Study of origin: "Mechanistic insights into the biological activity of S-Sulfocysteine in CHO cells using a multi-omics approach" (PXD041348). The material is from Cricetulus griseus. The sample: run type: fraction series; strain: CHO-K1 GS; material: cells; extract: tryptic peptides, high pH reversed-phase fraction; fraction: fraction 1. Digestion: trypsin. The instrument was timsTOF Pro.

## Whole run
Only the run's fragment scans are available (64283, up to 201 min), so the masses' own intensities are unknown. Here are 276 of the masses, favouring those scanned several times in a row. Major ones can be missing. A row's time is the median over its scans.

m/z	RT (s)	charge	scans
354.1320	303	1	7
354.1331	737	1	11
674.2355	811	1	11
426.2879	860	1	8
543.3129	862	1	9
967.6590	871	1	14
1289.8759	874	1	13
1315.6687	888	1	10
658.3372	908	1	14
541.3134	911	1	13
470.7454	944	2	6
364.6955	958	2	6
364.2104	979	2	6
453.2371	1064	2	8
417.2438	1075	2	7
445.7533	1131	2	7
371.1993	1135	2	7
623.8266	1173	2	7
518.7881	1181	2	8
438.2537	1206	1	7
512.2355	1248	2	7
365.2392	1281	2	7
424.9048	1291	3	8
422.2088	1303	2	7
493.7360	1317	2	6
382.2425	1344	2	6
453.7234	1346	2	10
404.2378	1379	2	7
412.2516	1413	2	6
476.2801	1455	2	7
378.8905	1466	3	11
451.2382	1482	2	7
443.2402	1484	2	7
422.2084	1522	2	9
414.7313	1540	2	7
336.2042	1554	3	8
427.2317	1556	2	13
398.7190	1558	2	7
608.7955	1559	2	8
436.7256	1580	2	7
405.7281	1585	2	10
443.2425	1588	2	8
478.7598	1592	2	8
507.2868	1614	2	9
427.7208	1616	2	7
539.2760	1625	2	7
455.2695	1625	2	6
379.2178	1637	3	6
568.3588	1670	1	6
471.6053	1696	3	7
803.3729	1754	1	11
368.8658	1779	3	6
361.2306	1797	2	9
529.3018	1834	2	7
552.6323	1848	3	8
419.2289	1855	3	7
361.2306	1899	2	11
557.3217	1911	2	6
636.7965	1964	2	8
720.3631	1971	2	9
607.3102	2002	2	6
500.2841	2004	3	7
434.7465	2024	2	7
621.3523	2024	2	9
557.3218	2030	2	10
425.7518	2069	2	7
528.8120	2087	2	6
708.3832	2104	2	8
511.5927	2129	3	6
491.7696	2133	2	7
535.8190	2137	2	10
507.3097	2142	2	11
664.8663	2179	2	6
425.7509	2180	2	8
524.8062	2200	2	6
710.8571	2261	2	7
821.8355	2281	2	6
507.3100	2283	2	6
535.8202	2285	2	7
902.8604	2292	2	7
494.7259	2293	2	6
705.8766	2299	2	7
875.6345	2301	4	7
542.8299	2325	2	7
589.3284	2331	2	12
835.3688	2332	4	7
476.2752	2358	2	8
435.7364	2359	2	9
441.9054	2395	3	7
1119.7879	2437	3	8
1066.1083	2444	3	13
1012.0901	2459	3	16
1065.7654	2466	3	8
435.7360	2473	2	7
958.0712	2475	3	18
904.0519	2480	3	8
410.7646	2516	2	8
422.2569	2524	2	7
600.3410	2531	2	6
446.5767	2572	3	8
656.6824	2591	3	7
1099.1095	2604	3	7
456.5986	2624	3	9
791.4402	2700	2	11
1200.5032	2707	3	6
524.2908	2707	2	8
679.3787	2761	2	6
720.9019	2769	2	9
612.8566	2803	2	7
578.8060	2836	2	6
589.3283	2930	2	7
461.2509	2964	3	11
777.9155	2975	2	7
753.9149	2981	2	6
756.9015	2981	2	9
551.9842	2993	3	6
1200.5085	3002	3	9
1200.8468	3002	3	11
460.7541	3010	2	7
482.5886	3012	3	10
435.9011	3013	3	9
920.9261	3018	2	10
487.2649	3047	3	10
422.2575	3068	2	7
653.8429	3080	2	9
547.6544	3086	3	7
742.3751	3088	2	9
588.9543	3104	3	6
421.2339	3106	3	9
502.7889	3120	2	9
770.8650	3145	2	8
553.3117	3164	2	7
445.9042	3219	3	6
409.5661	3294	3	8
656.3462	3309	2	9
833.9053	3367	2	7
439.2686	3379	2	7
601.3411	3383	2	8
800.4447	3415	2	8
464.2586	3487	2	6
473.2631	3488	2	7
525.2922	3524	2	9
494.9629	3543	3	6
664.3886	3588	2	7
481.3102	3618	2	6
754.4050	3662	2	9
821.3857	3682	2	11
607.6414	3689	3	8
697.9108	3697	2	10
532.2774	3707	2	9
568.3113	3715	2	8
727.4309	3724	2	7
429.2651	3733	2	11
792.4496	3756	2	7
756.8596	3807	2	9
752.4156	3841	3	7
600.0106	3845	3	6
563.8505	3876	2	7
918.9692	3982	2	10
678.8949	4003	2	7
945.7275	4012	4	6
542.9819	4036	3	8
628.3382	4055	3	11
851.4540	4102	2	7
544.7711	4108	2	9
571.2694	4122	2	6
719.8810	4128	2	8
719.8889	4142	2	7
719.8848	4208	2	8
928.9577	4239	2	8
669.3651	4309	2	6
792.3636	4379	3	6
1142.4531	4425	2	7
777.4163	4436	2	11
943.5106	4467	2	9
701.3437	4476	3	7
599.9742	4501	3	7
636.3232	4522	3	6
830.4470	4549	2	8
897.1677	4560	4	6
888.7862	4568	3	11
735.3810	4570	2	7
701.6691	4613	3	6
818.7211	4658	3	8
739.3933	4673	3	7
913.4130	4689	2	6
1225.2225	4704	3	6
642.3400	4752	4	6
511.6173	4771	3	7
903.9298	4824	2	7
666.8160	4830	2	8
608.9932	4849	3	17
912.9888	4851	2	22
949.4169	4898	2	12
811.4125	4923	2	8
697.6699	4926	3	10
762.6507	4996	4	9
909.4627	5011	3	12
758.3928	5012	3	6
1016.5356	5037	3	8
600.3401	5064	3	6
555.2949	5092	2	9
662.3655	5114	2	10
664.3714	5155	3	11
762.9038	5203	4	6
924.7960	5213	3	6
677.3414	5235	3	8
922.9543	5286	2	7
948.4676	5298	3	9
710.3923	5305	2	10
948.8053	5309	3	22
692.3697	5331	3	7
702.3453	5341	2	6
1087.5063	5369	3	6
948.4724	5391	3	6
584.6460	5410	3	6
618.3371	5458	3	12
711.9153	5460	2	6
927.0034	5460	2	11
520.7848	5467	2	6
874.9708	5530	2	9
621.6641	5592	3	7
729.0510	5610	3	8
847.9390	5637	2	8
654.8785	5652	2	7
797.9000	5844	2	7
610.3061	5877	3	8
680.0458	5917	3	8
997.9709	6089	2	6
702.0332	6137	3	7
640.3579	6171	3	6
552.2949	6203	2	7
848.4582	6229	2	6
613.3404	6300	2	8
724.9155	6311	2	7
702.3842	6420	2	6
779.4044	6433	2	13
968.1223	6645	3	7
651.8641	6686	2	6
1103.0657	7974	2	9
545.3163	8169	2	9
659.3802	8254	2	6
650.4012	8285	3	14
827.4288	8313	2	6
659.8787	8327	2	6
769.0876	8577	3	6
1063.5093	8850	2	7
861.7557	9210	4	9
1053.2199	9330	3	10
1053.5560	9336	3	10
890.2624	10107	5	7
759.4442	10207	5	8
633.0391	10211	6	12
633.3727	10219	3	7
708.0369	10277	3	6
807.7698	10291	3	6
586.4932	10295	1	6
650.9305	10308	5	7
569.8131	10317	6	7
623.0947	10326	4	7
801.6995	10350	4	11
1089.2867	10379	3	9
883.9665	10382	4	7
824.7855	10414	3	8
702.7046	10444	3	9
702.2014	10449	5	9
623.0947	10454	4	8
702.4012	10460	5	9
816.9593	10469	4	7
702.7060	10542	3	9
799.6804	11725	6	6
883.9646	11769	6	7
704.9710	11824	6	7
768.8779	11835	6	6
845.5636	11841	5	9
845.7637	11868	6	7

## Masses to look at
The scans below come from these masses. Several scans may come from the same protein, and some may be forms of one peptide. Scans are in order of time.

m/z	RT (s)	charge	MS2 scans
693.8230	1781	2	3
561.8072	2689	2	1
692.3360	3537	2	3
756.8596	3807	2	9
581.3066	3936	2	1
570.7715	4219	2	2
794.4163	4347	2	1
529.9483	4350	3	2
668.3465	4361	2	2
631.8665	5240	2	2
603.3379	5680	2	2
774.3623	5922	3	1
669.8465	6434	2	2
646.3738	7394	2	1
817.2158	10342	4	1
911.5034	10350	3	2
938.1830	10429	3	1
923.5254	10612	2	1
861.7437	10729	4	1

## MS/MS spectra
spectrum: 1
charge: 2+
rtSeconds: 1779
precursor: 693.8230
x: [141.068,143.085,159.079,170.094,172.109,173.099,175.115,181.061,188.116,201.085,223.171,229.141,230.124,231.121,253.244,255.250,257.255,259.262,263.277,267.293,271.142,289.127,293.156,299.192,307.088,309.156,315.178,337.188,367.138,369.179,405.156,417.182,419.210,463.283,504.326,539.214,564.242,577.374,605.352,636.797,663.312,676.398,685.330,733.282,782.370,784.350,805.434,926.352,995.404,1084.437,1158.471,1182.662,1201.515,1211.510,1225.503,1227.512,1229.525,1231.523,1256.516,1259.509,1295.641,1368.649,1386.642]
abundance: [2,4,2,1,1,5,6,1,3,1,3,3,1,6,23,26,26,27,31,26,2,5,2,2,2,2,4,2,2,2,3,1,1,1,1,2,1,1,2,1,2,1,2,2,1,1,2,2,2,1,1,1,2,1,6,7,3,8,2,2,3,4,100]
First choice: [TMTpro]-SAAAAEC[Carbamidomethyl]SC[Carbamidomethyl]R - favoured, 80%
Ions assigned: [(995.404, "y9"), (463.283, "b2 +[TMTpro]-SA"), (605.352, "b4 +AA"), (676.398, "b5 +A"), (805.434, "b6 +E"), (405.156, "y3-NH3"), (1386.642, "prec")]

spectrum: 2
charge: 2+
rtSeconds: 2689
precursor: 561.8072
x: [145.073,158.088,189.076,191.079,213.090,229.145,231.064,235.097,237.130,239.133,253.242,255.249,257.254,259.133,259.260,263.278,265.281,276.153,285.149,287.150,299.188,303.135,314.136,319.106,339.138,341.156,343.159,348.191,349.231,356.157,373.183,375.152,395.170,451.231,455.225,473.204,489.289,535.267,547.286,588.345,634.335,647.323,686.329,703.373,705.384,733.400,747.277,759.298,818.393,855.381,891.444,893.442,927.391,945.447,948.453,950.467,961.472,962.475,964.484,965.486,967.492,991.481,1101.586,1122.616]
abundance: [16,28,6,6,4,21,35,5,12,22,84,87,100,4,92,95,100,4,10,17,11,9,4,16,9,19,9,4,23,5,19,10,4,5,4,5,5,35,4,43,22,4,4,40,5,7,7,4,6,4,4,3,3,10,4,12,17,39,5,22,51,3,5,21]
First choice: [TMTpro]-DDVVNTR - uncertain, 55%
Ions assigned: [(588.345, "y5"), (703.373, "y6 +D"), (535.267, "b2 +[TMTpro]-DD"), (634.335, "b3 +V"), (733.400, "b4 +V"), (373.183, "y3-NH3")]

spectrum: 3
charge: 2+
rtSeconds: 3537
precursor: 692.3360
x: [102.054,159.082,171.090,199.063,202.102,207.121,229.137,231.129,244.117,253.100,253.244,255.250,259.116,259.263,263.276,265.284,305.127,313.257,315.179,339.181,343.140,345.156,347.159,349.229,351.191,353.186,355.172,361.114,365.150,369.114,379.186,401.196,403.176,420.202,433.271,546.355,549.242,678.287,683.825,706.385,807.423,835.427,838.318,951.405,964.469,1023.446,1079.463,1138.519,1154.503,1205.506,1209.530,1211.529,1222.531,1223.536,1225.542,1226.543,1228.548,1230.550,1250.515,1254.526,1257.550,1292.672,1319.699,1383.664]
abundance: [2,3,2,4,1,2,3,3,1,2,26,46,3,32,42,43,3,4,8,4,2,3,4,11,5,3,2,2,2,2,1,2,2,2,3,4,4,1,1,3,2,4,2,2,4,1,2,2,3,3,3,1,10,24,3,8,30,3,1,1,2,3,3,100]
First choice: [TMTpro]-GALC[Carbamidomethyl]EENMR - favoured, 80%
Ions assigned: [(420.202, "y3 +NMR"), (549.242, "y4 +E"), (678.287, "y5 +E"), (838.318, "y6 +C[Carbamidomethyl]"), (951.405, "y7 +L"), (433.271, "b2 +[TMTpro]-GA"), (546.355, "b3 +L"), (706.385, "b4 +C[Carbamidomethyl]"), (835.427, "b5 +E"), (964.469, "b6 +E"), (403.176, "y3-NH3"), (683.825, "prec-NH3^2+"), (1383.664, "prec"), (102.054, "E immonium")]

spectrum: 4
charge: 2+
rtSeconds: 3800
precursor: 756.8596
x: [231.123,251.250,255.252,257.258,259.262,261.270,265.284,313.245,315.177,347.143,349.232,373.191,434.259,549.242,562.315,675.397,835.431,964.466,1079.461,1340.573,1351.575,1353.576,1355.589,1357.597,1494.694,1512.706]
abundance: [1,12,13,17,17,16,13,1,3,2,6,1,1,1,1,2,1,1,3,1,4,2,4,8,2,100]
First choice: [TMTpro]-EGALC[Carbamidomethyl]EENMR - probable, 90%
Ions assigned: [(549.242, "y4"), (1079.461, "y9"), (434.259, "b1 +[TMTpro]-E"), (562.315, "b3 +GA"), (675.397, "b4 +L"), (835.431, "b5 +C[Carbamidomethyl]"), (964.466, "b6 +E"), (1512.706, "prec")]

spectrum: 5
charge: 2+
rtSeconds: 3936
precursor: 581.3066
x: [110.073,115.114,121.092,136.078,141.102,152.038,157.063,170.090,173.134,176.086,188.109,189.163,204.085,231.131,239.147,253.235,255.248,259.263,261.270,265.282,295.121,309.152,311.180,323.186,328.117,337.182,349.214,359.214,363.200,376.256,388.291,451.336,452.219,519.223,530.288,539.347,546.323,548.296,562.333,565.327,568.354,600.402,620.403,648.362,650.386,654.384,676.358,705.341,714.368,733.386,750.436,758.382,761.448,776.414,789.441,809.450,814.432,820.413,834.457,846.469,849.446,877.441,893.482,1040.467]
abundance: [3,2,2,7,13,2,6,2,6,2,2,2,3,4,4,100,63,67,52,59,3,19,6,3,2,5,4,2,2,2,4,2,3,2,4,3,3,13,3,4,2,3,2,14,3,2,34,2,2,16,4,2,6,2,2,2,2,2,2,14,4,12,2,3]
First choice: no confident match

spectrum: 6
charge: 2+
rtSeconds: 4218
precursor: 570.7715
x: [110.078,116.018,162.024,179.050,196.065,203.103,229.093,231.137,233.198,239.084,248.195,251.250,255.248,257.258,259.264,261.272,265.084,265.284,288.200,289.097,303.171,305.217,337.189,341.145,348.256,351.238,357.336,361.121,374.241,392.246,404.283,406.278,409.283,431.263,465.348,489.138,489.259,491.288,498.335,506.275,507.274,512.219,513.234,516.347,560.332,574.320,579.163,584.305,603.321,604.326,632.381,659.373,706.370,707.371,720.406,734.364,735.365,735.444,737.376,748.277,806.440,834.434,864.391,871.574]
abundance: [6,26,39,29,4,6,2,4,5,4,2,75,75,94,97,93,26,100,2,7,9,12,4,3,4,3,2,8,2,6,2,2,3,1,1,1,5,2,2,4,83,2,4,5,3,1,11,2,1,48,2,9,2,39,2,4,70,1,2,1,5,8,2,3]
First choice: [TMTpro]-SDPMVQC[Carbamidomethyl] - secure, 98%
Ions assigned: [(179.050, "y1 +C[Carbamidomethyl]"), (392.246, "b1 +[TMTpro]-S"), (507.274, "b2 +D"), (604.326, "b3 +P"), (735.365, "b4 +M"), (834.434, "b5 +V"), (289.097, "y2-H2O"), (489.259, "b2-H2O"), (707.371, "a4"), (806.440, "a5"), (305.217, "whole tag")]

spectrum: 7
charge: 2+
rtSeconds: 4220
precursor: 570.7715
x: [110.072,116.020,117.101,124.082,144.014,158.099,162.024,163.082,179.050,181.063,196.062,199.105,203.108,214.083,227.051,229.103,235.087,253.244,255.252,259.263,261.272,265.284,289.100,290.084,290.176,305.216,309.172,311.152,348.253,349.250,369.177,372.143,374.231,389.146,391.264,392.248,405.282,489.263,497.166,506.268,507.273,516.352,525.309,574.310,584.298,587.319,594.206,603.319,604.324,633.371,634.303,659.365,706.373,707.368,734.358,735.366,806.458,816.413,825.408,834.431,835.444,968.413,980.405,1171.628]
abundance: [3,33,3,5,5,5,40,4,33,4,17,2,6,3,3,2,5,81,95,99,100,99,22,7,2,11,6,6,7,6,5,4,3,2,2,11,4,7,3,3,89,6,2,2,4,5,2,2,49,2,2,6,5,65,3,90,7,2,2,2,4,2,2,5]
Same precursor as scan 6 and at about the same time. Recurring here: that scan's b1, b2, b3, b4, b5 and y1.
First choice: [TMTpro]-SDPMVQC[Carbamidomethyl] - secure, 98%
Ions assigned: [(179.050, "y1 +C[Carbamidomethyl]"), (392.248, "b1 +[TMTpro]-S"), (507.273, "b2 +D"), (604.324, "b3 +P"), (735.366, "b4 +M"), (834.431, "b5 +V"), (290.084, "y2-NH3"), (389.146, "y3-NH3"), (489.263, "b2-H2O"), (816.413, "b5-H2O"), (707.368, "a4"), (305.216, "whole tag")]

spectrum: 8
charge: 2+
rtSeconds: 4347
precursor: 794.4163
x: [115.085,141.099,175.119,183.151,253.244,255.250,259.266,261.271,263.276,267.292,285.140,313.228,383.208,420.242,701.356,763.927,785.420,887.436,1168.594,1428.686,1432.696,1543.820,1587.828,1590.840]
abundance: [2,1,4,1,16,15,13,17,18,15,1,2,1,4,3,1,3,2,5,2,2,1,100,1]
First choice: [TMTpro]-DPLAADETAPQR - probable, 90%
Ions assigned: [(175.119, "y1 +R"), (701.356, "y6"), (1168.594, "y11"), (420.242, "b1 +[TMTpro]-D"), (383.208, "y3-NH3"), (785.420, "prec-H2O^2+"), (1587.828, "prec")]

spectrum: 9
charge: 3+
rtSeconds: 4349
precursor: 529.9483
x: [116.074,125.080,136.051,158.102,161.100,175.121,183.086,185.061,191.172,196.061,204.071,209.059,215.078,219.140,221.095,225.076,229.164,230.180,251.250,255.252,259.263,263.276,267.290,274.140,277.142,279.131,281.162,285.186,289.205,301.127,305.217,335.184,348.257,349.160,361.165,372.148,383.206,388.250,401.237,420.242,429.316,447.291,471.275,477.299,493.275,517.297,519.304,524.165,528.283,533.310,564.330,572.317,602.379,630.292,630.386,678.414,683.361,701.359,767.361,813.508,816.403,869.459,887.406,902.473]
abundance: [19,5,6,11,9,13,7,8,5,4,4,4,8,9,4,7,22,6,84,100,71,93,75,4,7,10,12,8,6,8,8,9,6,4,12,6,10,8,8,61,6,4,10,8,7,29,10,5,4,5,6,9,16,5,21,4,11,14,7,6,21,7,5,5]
Same neutral mass as scan 8, in a different charge state and at about the same time. Shared peaks include scan 8's b1, y1 and y6.
First choice: [TMTpro]-DPLAADETAPQR - secure, 99%
Ions assigned: [(175.121, "y1 +R"), (471.275, "y4 +APQ"), (572.317, "y5 +T"), (701.359, "y6 +E"), (887.406, "y8 +AD"), (420.242, "b1 +[TMTpro]-D"), (517.297, "b2 +P"), (630.386, "b3 +L"), (383.206, "y3-NH3"), (869.459, "b6-H2O"), (602.379, "a3"), (305.217, "whole tag")]

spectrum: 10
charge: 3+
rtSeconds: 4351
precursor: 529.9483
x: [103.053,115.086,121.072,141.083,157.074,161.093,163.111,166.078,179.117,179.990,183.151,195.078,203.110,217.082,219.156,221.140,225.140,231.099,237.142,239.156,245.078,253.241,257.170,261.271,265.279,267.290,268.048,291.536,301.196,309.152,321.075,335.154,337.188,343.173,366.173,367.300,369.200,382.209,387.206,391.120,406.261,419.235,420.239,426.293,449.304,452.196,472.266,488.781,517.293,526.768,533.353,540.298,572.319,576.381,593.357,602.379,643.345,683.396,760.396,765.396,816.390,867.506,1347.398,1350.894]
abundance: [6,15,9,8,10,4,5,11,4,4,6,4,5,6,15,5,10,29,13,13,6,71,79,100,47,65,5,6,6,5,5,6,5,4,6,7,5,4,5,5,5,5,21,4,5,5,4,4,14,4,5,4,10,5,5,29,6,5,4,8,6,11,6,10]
The same precursor as scan 9 and at about the same time. Shared peaks include that scan's b1, b2 and y5.
First choice: [TMTpro]-DPLAADETAPQR - probable, 90%
Ions assigned: [(572.319, "y5"), (816.390, "y7 +DE"), (420.239, "b1 +[TMTpro]-D"), (517.293, "b2 +P"), (683.396, "b4-H2O"), (602.379, "a3")]

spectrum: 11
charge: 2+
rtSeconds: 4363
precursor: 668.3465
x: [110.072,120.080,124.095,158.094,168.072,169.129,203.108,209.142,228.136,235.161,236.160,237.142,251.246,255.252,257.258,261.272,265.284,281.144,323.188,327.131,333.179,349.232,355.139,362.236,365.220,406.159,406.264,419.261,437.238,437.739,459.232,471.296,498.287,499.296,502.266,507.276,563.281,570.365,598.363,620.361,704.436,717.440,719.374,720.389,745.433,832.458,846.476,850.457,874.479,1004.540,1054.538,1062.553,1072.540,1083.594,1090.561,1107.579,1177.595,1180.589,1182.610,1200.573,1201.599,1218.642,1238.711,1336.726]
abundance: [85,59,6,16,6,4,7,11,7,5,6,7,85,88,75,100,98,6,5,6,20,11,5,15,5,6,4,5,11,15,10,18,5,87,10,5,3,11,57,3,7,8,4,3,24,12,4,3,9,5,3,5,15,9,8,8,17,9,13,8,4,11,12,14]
First choice: [TMTpro]-GHVFEESQV - secure, 99%
Ions assigned: [(333.179, "y3 +SQV"), (362.236, "b1 +[TMTpro]-G"), (499.296, "b2 +H"), (598.363, "b3 +V"), (745.433, "b4 +F"), (874.479, "b5 +E"), (437.739, "b5^2+"), (502.266, "b6^2+ +E"), (1090.561, "b7 +S"), (228.136, "y2-H2O"), (1072.540, "b7-H2O"), (1201.599, "b8-NH3"), (471.296, "a2"), (570.365, "a3"), (717.440, "a4"), (846.476, "a5"), (1062.553, "a7"), (406.159, "int(FEE)"), (110.072, "H immonium"), (120.080, "F immonium")]

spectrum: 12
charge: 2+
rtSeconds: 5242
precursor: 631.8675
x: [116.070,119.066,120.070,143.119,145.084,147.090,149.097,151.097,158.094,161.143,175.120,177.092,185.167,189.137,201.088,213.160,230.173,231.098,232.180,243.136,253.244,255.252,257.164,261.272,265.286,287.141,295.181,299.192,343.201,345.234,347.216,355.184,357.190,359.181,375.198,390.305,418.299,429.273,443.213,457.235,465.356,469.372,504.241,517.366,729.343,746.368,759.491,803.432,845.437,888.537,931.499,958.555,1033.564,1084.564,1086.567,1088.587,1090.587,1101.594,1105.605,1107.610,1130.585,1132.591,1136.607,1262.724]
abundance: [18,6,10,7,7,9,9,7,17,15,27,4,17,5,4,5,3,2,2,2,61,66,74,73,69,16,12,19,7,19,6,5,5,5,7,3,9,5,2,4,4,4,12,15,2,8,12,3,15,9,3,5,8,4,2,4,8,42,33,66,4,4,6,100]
First choice: [TMTpro]-LVIEEAER - probable, 90%
Ions assigned: [(175.120, "y1 +R"), (375.198, "y3 +AE"), (504.241, "y4 +E"), (746.368, "y6 +IE"), (845.437, "y7 +V"), (418.299, "b1 +[TMTpro]-L"), (517.366, "b2 +V"), (759.491, "b4 +IE"), (888.537, "b5 +E"), (158.094, "y1-NH3"), (357.190, "y3-H2O"), (729.343, "y6-NH3"), (390.305, "a1"), (1262.724, "prec")]

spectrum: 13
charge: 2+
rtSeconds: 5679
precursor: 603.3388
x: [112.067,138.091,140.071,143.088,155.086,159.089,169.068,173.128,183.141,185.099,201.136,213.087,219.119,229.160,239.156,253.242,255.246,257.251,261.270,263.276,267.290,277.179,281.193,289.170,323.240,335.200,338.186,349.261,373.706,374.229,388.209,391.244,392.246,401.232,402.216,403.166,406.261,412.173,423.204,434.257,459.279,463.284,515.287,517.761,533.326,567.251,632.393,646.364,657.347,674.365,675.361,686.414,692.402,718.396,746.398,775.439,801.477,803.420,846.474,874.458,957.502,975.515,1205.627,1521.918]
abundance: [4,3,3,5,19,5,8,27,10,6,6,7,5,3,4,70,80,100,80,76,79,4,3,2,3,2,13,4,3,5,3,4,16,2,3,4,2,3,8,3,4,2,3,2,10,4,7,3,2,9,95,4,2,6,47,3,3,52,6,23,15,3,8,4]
First choice: [TMTpro]-SPDAAGATVL - secure, 99%
Ions assigned: [(392.246, "b1 +[TMTpro]-S"), (675.361, "b4 +PDA"), (746.398, "b5 +A"), (803.420, "b6 +G"), (874.458, "b7 +A"), (657.347, "b4-H2O"), (957.502, "b8-H2O")]

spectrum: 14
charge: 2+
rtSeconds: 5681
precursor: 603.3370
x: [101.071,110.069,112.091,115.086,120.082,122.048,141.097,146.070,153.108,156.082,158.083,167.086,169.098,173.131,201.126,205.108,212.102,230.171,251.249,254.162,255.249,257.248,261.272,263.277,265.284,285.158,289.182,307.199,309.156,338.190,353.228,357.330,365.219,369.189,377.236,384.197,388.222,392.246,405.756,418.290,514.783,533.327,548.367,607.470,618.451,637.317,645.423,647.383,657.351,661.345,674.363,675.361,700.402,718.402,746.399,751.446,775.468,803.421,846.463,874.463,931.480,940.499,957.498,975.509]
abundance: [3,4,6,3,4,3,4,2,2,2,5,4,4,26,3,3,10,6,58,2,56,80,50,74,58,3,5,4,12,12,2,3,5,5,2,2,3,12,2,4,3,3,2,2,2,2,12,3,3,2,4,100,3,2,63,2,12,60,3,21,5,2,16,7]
The same precursor as scan 13 and at about the same time. Recurring here: scan 13's b1, b4, b5, b6 and b7.
First choice: [TMTpro]-SPDAAGATVL - probable, 95%
Ions assigned: [(392.246, "b1 +[TMTpro]-S"), (675.361, "b4 +PDA"), (746.399, "b5 +A"), (803.421, "b6 +G"), (874.463, "b7 +A"), (975.509, "b8 +T"), (657.351, "b4-H2O"), (957.498, "b8-H2O"), (718.402, "a5"), (846.463, "a7")]

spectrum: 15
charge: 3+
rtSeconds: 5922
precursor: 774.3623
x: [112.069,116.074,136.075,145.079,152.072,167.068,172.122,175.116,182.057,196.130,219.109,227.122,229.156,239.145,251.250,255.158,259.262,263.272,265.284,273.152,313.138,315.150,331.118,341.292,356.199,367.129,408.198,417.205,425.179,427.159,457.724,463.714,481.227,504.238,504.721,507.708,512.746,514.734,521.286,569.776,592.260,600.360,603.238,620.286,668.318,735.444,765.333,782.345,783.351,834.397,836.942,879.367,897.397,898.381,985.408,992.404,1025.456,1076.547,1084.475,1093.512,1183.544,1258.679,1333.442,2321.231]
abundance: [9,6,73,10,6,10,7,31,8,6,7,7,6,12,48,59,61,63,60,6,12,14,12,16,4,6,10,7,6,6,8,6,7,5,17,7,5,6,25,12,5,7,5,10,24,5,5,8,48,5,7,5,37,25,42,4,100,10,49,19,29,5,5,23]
First choice: [TMTpro]-TDM[Oxidation]DNQIVVSDYAQMDR - secure, 99%
Ions assigned: [(175.116, "y1 +R"), (620.286, "y5"), (898.381, "y7 +DY"), (985.408, "y8 +S"), (1084.475, "y9 +V"), (1183.544, "y10 +V"), (521.286, "b2 +[TMTpro]-TD"), (668.318, "b3 +M[Oxidation]"), (783.351, "b4 +D"), (897.397, "b5 +N"), (1025.456, "b6 +Q"), (765.333, "b4-H2O"), (136.075, "Y immonium")]

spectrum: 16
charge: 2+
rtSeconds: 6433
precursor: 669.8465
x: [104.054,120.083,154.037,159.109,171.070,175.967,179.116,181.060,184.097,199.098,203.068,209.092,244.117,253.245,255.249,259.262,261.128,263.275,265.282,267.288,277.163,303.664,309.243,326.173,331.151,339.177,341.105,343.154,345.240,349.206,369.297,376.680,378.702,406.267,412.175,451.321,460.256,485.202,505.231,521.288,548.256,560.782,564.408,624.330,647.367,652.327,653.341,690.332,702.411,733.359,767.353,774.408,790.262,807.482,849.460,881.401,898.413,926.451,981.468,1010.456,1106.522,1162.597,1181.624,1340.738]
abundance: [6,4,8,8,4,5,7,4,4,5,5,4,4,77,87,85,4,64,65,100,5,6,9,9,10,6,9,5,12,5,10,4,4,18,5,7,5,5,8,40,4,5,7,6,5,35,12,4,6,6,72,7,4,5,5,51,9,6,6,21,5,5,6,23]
First choice: [TMTpro]-TDMDNQIVV - probable, 95%
Ions assigned: [(406.267, "b1 +[TMTpro]-T"), (521.288, "b2 +D"), (652.327, "b3 +M"), (767.353, "b4 +D"), (881.401, "b5 +N"), (624.330, "a3"), (104.054, "M immonium")]

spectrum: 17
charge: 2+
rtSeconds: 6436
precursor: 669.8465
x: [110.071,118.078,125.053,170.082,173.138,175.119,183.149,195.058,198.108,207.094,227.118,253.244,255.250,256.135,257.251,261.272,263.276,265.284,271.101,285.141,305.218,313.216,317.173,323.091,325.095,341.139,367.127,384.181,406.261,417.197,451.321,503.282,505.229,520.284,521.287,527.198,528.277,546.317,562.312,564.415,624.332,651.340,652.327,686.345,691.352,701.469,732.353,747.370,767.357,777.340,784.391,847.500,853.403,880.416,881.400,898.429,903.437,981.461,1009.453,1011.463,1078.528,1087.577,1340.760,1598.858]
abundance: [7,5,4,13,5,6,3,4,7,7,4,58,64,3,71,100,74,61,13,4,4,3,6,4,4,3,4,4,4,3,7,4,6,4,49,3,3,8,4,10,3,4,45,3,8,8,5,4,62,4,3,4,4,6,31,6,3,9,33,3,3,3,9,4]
The same precursor as scan 16 and at about the same time. Recurring here: scan 16's b1, b2, b3, b4 and b5.
First choice: [TMTpro]-TDMDNQIVV - secure, 98%
Ions assigned: [(406.261, "b1 +[TMTpro]-T"), (521.287, "b2 +D"), (652.327, "b3 +M"), (767.357, "b4 +D"), (881.400, "b5 +N"), (1009.453, "b6 +Q"), (503.282, "b2-H2O"), (624.332, "a3"), (853.403, "a5"), (981.461, "a6")]

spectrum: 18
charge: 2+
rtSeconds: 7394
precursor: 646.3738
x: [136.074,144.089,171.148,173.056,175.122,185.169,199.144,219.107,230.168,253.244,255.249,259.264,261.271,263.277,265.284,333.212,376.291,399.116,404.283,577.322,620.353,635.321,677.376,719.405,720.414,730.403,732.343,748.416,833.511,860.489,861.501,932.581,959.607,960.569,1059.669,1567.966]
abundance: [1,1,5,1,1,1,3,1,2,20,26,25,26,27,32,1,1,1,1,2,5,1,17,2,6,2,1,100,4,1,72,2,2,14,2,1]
First choice: [TMTpro]-VTDGALVVVD - secure, 99%
Ions assigned: [(404.283, "b1 +[TMTpro]-V"), (620.353, "b3 +TD"), (677.376, "b4 +G"), (748.416, "b5 +A"), (861.501, "b6 +L"), (960.569, "b7 +V"), (730.403, "b5-H2O"), (376.291, "a1"), (833.511, "a6"), (171.148, "int(VV-CO)"), (173.056, "int(DG)"), (199.144, "int(VV)")]

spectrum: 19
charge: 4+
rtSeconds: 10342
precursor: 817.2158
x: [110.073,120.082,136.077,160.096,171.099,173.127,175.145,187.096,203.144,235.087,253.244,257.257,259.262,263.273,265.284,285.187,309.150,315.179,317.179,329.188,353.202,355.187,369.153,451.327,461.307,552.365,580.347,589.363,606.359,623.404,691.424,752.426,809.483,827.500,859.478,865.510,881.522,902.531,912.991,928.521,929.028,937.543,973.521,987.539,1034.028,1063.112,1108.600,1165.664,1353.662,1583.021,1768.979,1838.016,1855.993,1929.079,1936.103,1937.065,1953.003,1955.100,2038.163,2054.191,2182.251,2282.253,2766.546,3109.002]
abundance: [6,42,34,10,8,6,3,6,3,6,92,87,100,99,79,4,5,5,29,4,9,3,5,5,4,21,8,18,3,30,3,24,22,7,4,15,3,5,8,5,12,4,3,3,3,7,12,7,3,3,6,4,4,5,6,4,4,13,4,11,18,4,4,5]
First choice: [TMTpro]-GVQYLNEIK[TMTpro]DSVVAGFQWATK[TMTpro] - secure, 99%
Ions assigned: [(451.327, "y1 +K[TMTpro]"), (552.365, "y2 +T"), (623.404, "y3 +A"), (809.483, "y4 +W"), (937.543, "y5 +Q"), (461.307, "b2 +[TMTpro]-GV"), (589.363, "b3 +Q"), (752.426, "b4 +Y"), (865.510, "b5 +L"), (1108.600, "b7 +NE"), (827.500, "b9^2+ +IK[TMTpro]"), (1768.979, "b10 +D"), (928.521, "b11^2+ +S"), (1955.100, "b12 +V"), (2054.191, "b13 +V"), (1063.112, "b14^2+ +A"), (2182.251, "b15 +G"), (1838.016, "b11-H2O"), (1937.065, "b12-H2O"), (120.082, "F immonium"), (136.077, "Y immonium")]

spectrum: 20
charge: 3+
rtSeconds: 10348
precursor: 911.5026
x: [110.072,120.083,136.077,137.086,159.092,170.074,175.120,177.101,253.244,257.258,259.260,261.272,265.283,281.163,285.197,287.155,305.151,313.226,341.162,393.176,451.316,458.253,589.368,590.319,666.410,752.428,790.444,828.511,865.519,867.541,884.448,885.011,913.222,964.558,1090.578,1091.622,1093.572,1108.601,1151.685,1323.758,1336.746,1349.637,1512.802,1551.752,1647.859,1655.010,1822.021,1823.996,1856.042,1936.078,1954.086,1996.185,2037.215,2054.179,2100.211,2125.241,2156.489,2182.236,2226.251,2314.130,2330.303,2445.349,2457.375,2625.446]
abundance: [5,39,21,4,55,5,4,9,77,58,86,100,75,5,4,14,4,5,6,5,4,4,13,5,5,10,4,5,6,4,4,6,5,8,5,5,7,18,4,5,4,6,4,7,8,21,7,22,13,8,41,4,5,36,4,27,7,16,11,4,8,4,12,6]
Compared with scan 19, the neutral mass is about 533.35 Da lighter. Shared peaks include scan 19's b3, b4, b5, b7, b13 and b15.
First choice: [TMTpro]-GVQYLNEIK[TMTpro]DSVVAGFQWA - secure, 99%
Ions assigned: [(589.368, "b3 +[TMTpro]-GVQ"), (752.428, "b4 +Y"), (865.519, "b5 +L"), (1108.601, "b7 +NE"), (885.011, "b10^2+ +IK[TMTpro]D"), (1856.042, "b11 +S"), (2054.179, "b13 +VV"), (2125.241, "b14 +A"), (2182.236, "b15 +G"), (1091.622, "b15^2+"), (2457.375, "b17 +FQ"), (1090.578, "b7-H2O"), (2625.446, "b18-H2O"), (120.083, "F immonium"), (136.077, "Y immonium"), (159.092, "W immonium")]

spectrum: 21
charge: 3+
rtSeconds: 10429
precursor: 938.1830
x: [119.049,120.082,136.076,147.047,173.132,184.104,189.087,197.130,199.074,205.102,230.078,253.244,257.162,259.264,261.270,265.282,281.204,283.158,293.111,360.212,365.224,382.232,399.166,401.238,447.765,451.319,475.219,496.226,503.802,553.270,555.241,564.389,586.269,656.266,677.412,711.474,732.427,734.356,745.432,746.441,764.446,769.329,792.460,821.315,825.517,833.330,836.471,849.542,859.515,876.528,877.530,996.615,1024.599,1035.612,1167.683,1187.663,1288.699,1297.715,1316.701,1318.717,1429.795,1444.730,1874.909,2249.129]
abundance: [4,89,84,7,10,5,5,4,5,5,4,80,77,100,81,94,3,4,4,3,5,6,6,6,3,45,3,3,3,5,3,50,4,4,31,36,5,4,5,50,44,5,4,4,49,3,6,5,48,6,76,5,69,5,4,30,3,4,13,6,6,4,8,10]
First choice: [TMTpro]-STAISLFYELSENDLNFIK[TMTpro] - secure, 99%
Ions assigned: [(451.319, "y1 +K[TMTpro]"), (711.474, "y3 +FI"), (825.517, "y4 +N"), (1167.683, "y7 +NDL"), (677.412, "b4"), (764.446, "b5 +S"), (877.530, "b6 +L"), (1024.599, "b7 +F"), (1187.663, "b8 +Y"), (1316.701, "b9 +E"), (1429.795, "b10 +L"), (1874.909, "b14"), (2249.129, "b17 +LNF"), (1035.612, "y6-H2O"), (746.441, "b5-H2O"), (859.515, "b6-H2O"), (230.078, "int(ND)"), (293.111, "int(YE)"), (120.082, "F immonium"), (136.076, "Y immonium")]

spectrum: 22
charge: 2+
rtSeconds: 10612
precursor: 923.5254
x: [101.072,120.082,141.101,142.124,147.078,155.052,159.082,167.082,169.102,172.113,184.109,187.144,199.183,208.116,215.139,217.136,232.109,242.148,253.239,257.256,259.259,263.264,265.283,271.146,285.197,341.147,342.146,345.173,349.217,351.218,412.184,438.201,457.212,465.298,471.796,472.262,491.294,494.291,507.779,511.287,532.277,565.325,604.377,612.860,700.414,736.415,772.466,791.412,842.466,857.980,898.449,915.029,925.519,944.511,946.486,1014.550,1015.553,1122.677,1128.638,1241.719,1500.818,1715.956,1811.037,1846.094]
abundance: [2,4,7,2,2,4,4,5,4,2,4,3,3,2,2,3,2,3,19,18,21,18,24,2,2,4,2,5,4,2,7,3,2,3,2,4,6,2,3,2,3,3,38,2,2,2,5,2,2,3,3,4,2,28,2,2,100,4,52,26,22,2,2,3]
First choice: [TMTpro]-WLPAGDALLQMITI - secure, 99%
Ions assigned: [(491.294, "b1 +[TMTpro]-W"), (604.377, "b2 +L"), (772.466, "b4 +PA"), (944.511, "b6 +GD"), (1015.553, "b7 +A"), (1128.638, "b8 +L"), (1241.719, "b9 +L"), (1500.818, "b11 +QM"), (215.139, "y2-H2O"), (242.148, "int(LQ)"), (341.147, "int(PAGD)"), (412.184, "int(PAGDA)"), (101.072, "Q immonium")]

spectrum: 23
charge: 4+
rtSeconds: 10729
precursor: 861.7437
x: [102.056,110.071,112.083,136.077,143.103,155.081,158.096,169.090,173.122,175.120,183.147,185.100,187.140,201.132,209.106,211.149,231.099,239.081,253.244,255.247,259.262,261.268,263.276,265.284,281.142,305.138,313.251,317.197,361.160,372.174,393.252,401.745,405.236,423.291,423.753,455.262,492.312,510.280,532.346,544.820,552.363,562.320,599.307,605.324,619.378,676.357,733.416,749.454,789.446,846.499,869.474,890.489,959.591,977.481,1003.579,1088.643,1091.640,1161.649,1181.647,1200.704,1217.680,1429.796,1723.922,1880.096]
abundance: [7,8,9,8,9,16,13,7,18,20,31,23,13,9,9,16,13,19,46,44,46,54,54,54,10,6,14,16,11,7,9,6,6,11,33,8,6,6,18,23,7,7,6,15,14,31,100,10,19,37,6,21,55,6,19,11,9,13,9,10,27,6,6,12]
First choice: [TMTpro]-GGISNILEEMVVQPLLVSVSALTLATETVR - probable, 90%
Ions assigned: [(175.120, "y1 +R"), (605.324, "y5"), (676.357, "y6 +A"), (789.446, "y7 +L"), (890.489, "y8 +T"), (1003.579, "y9 +L"), (1161.649, "y11 +SA"), (532.346, "b3 +[TMTpro]-GGI"), (619.378, "b4 +S"), (733.416, "b5 +N"), (846.499, "b6 +I"), (959.591, "b7 +L"), (1088.643, "b8 +E"), (1217.680, "b9 +E"), (1880.096, "y18-H2O"), (1429.796, "b11-H2O"), (372.174, "int(LEE)"), (102.056, "E immonium")]

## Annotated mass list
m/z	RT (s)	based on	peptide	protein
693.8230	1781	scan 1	[TMTpro]-SAAAAEC[Carbamidomethyl]SC[Carbamidomethyl]R (uncertain)	Ggt7, if the peptide is right
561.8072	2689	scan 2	[TMTpro]-DDVVNTR (uncertain)	Cct4, if the peptide is right
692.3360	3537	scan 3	[TMTpro]-GALC[Carbamidomethyl]EENMR (uncertain)	EEF2, if the peptide is right
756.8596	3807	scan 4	[TMTpro]-EGALC[Carbamidomethyl]EENMR	EEF2
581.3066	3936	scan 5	unknown	-
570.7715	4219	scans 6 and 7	[TMTpro]-SDPMVQC[Carbamidomethyl]	EEF2
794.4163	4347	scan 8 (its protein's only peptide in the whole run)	[TMTpro]-DPLAADETAPQR	Protein LTV1 homolog (G3H6X3) (rests on one peptide)
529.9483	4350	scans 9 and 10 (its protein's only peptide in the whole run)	[TMTpro]-DPLAADETAPQR	Protein LTV1 homolog (G3H6X3) (rests on one peptide)
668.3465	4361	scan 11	[TMTpro]-GHVFEESQV	EEF2
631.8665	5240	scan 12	[TMTpro]-LVIEEAER	Cct4
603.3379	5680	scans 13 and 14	[TMTpro]-SPDAAGATVL	Ggt7
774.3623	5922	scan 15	[TMTpro]-TDM[Oxidation]DNQIVVSDYAQMDR	Cct4
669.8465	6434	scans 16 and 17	[TMTpro]-TDMDNQIVV	Cct4
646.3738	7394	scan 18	[TMTpro]-VTDGALVVVD	EEF2
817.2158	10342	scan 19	[TMTpro]-GVQYLNEIK[TMTpro]DSVVAGFQWATK[TMTpro]	EEF2
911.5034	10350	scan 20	[TMTpro]-GVQYLNEIK[TMTpro]DSVVAGFQWA	EEF2
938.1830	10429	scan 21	[TMTpro]-STAISLFYELSENDLNFIK[TMTpro]	EEF2
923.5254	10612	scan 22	[TMTpro]-WLPAGDALLQMITI	EEF2
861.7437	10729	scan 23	[TMTpro]-GGISNILEEMVVQPLLVSVSALTLATETVR	Cct4

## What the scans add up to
- Scans 4, 6, 7, 11, 18, 19, 20, 21 and 22: 8 peptides of Elongation factor 2 (EEF2, P09445). These scans cover residues 72-90, 121-130, 343-356, 530-536, 668-698 and 768-776 of its 858 residues. Scan 3 may belong here too.
- Scans 12, 15, 16, 17 and 23: 4 peptides of T-complex protein 1 subunit delta (Cct4, A0A8C2MDL6). These scans cover residues 258-274, 396-403 and 498-527 of its 539 residues. Scan 2 may belong here too.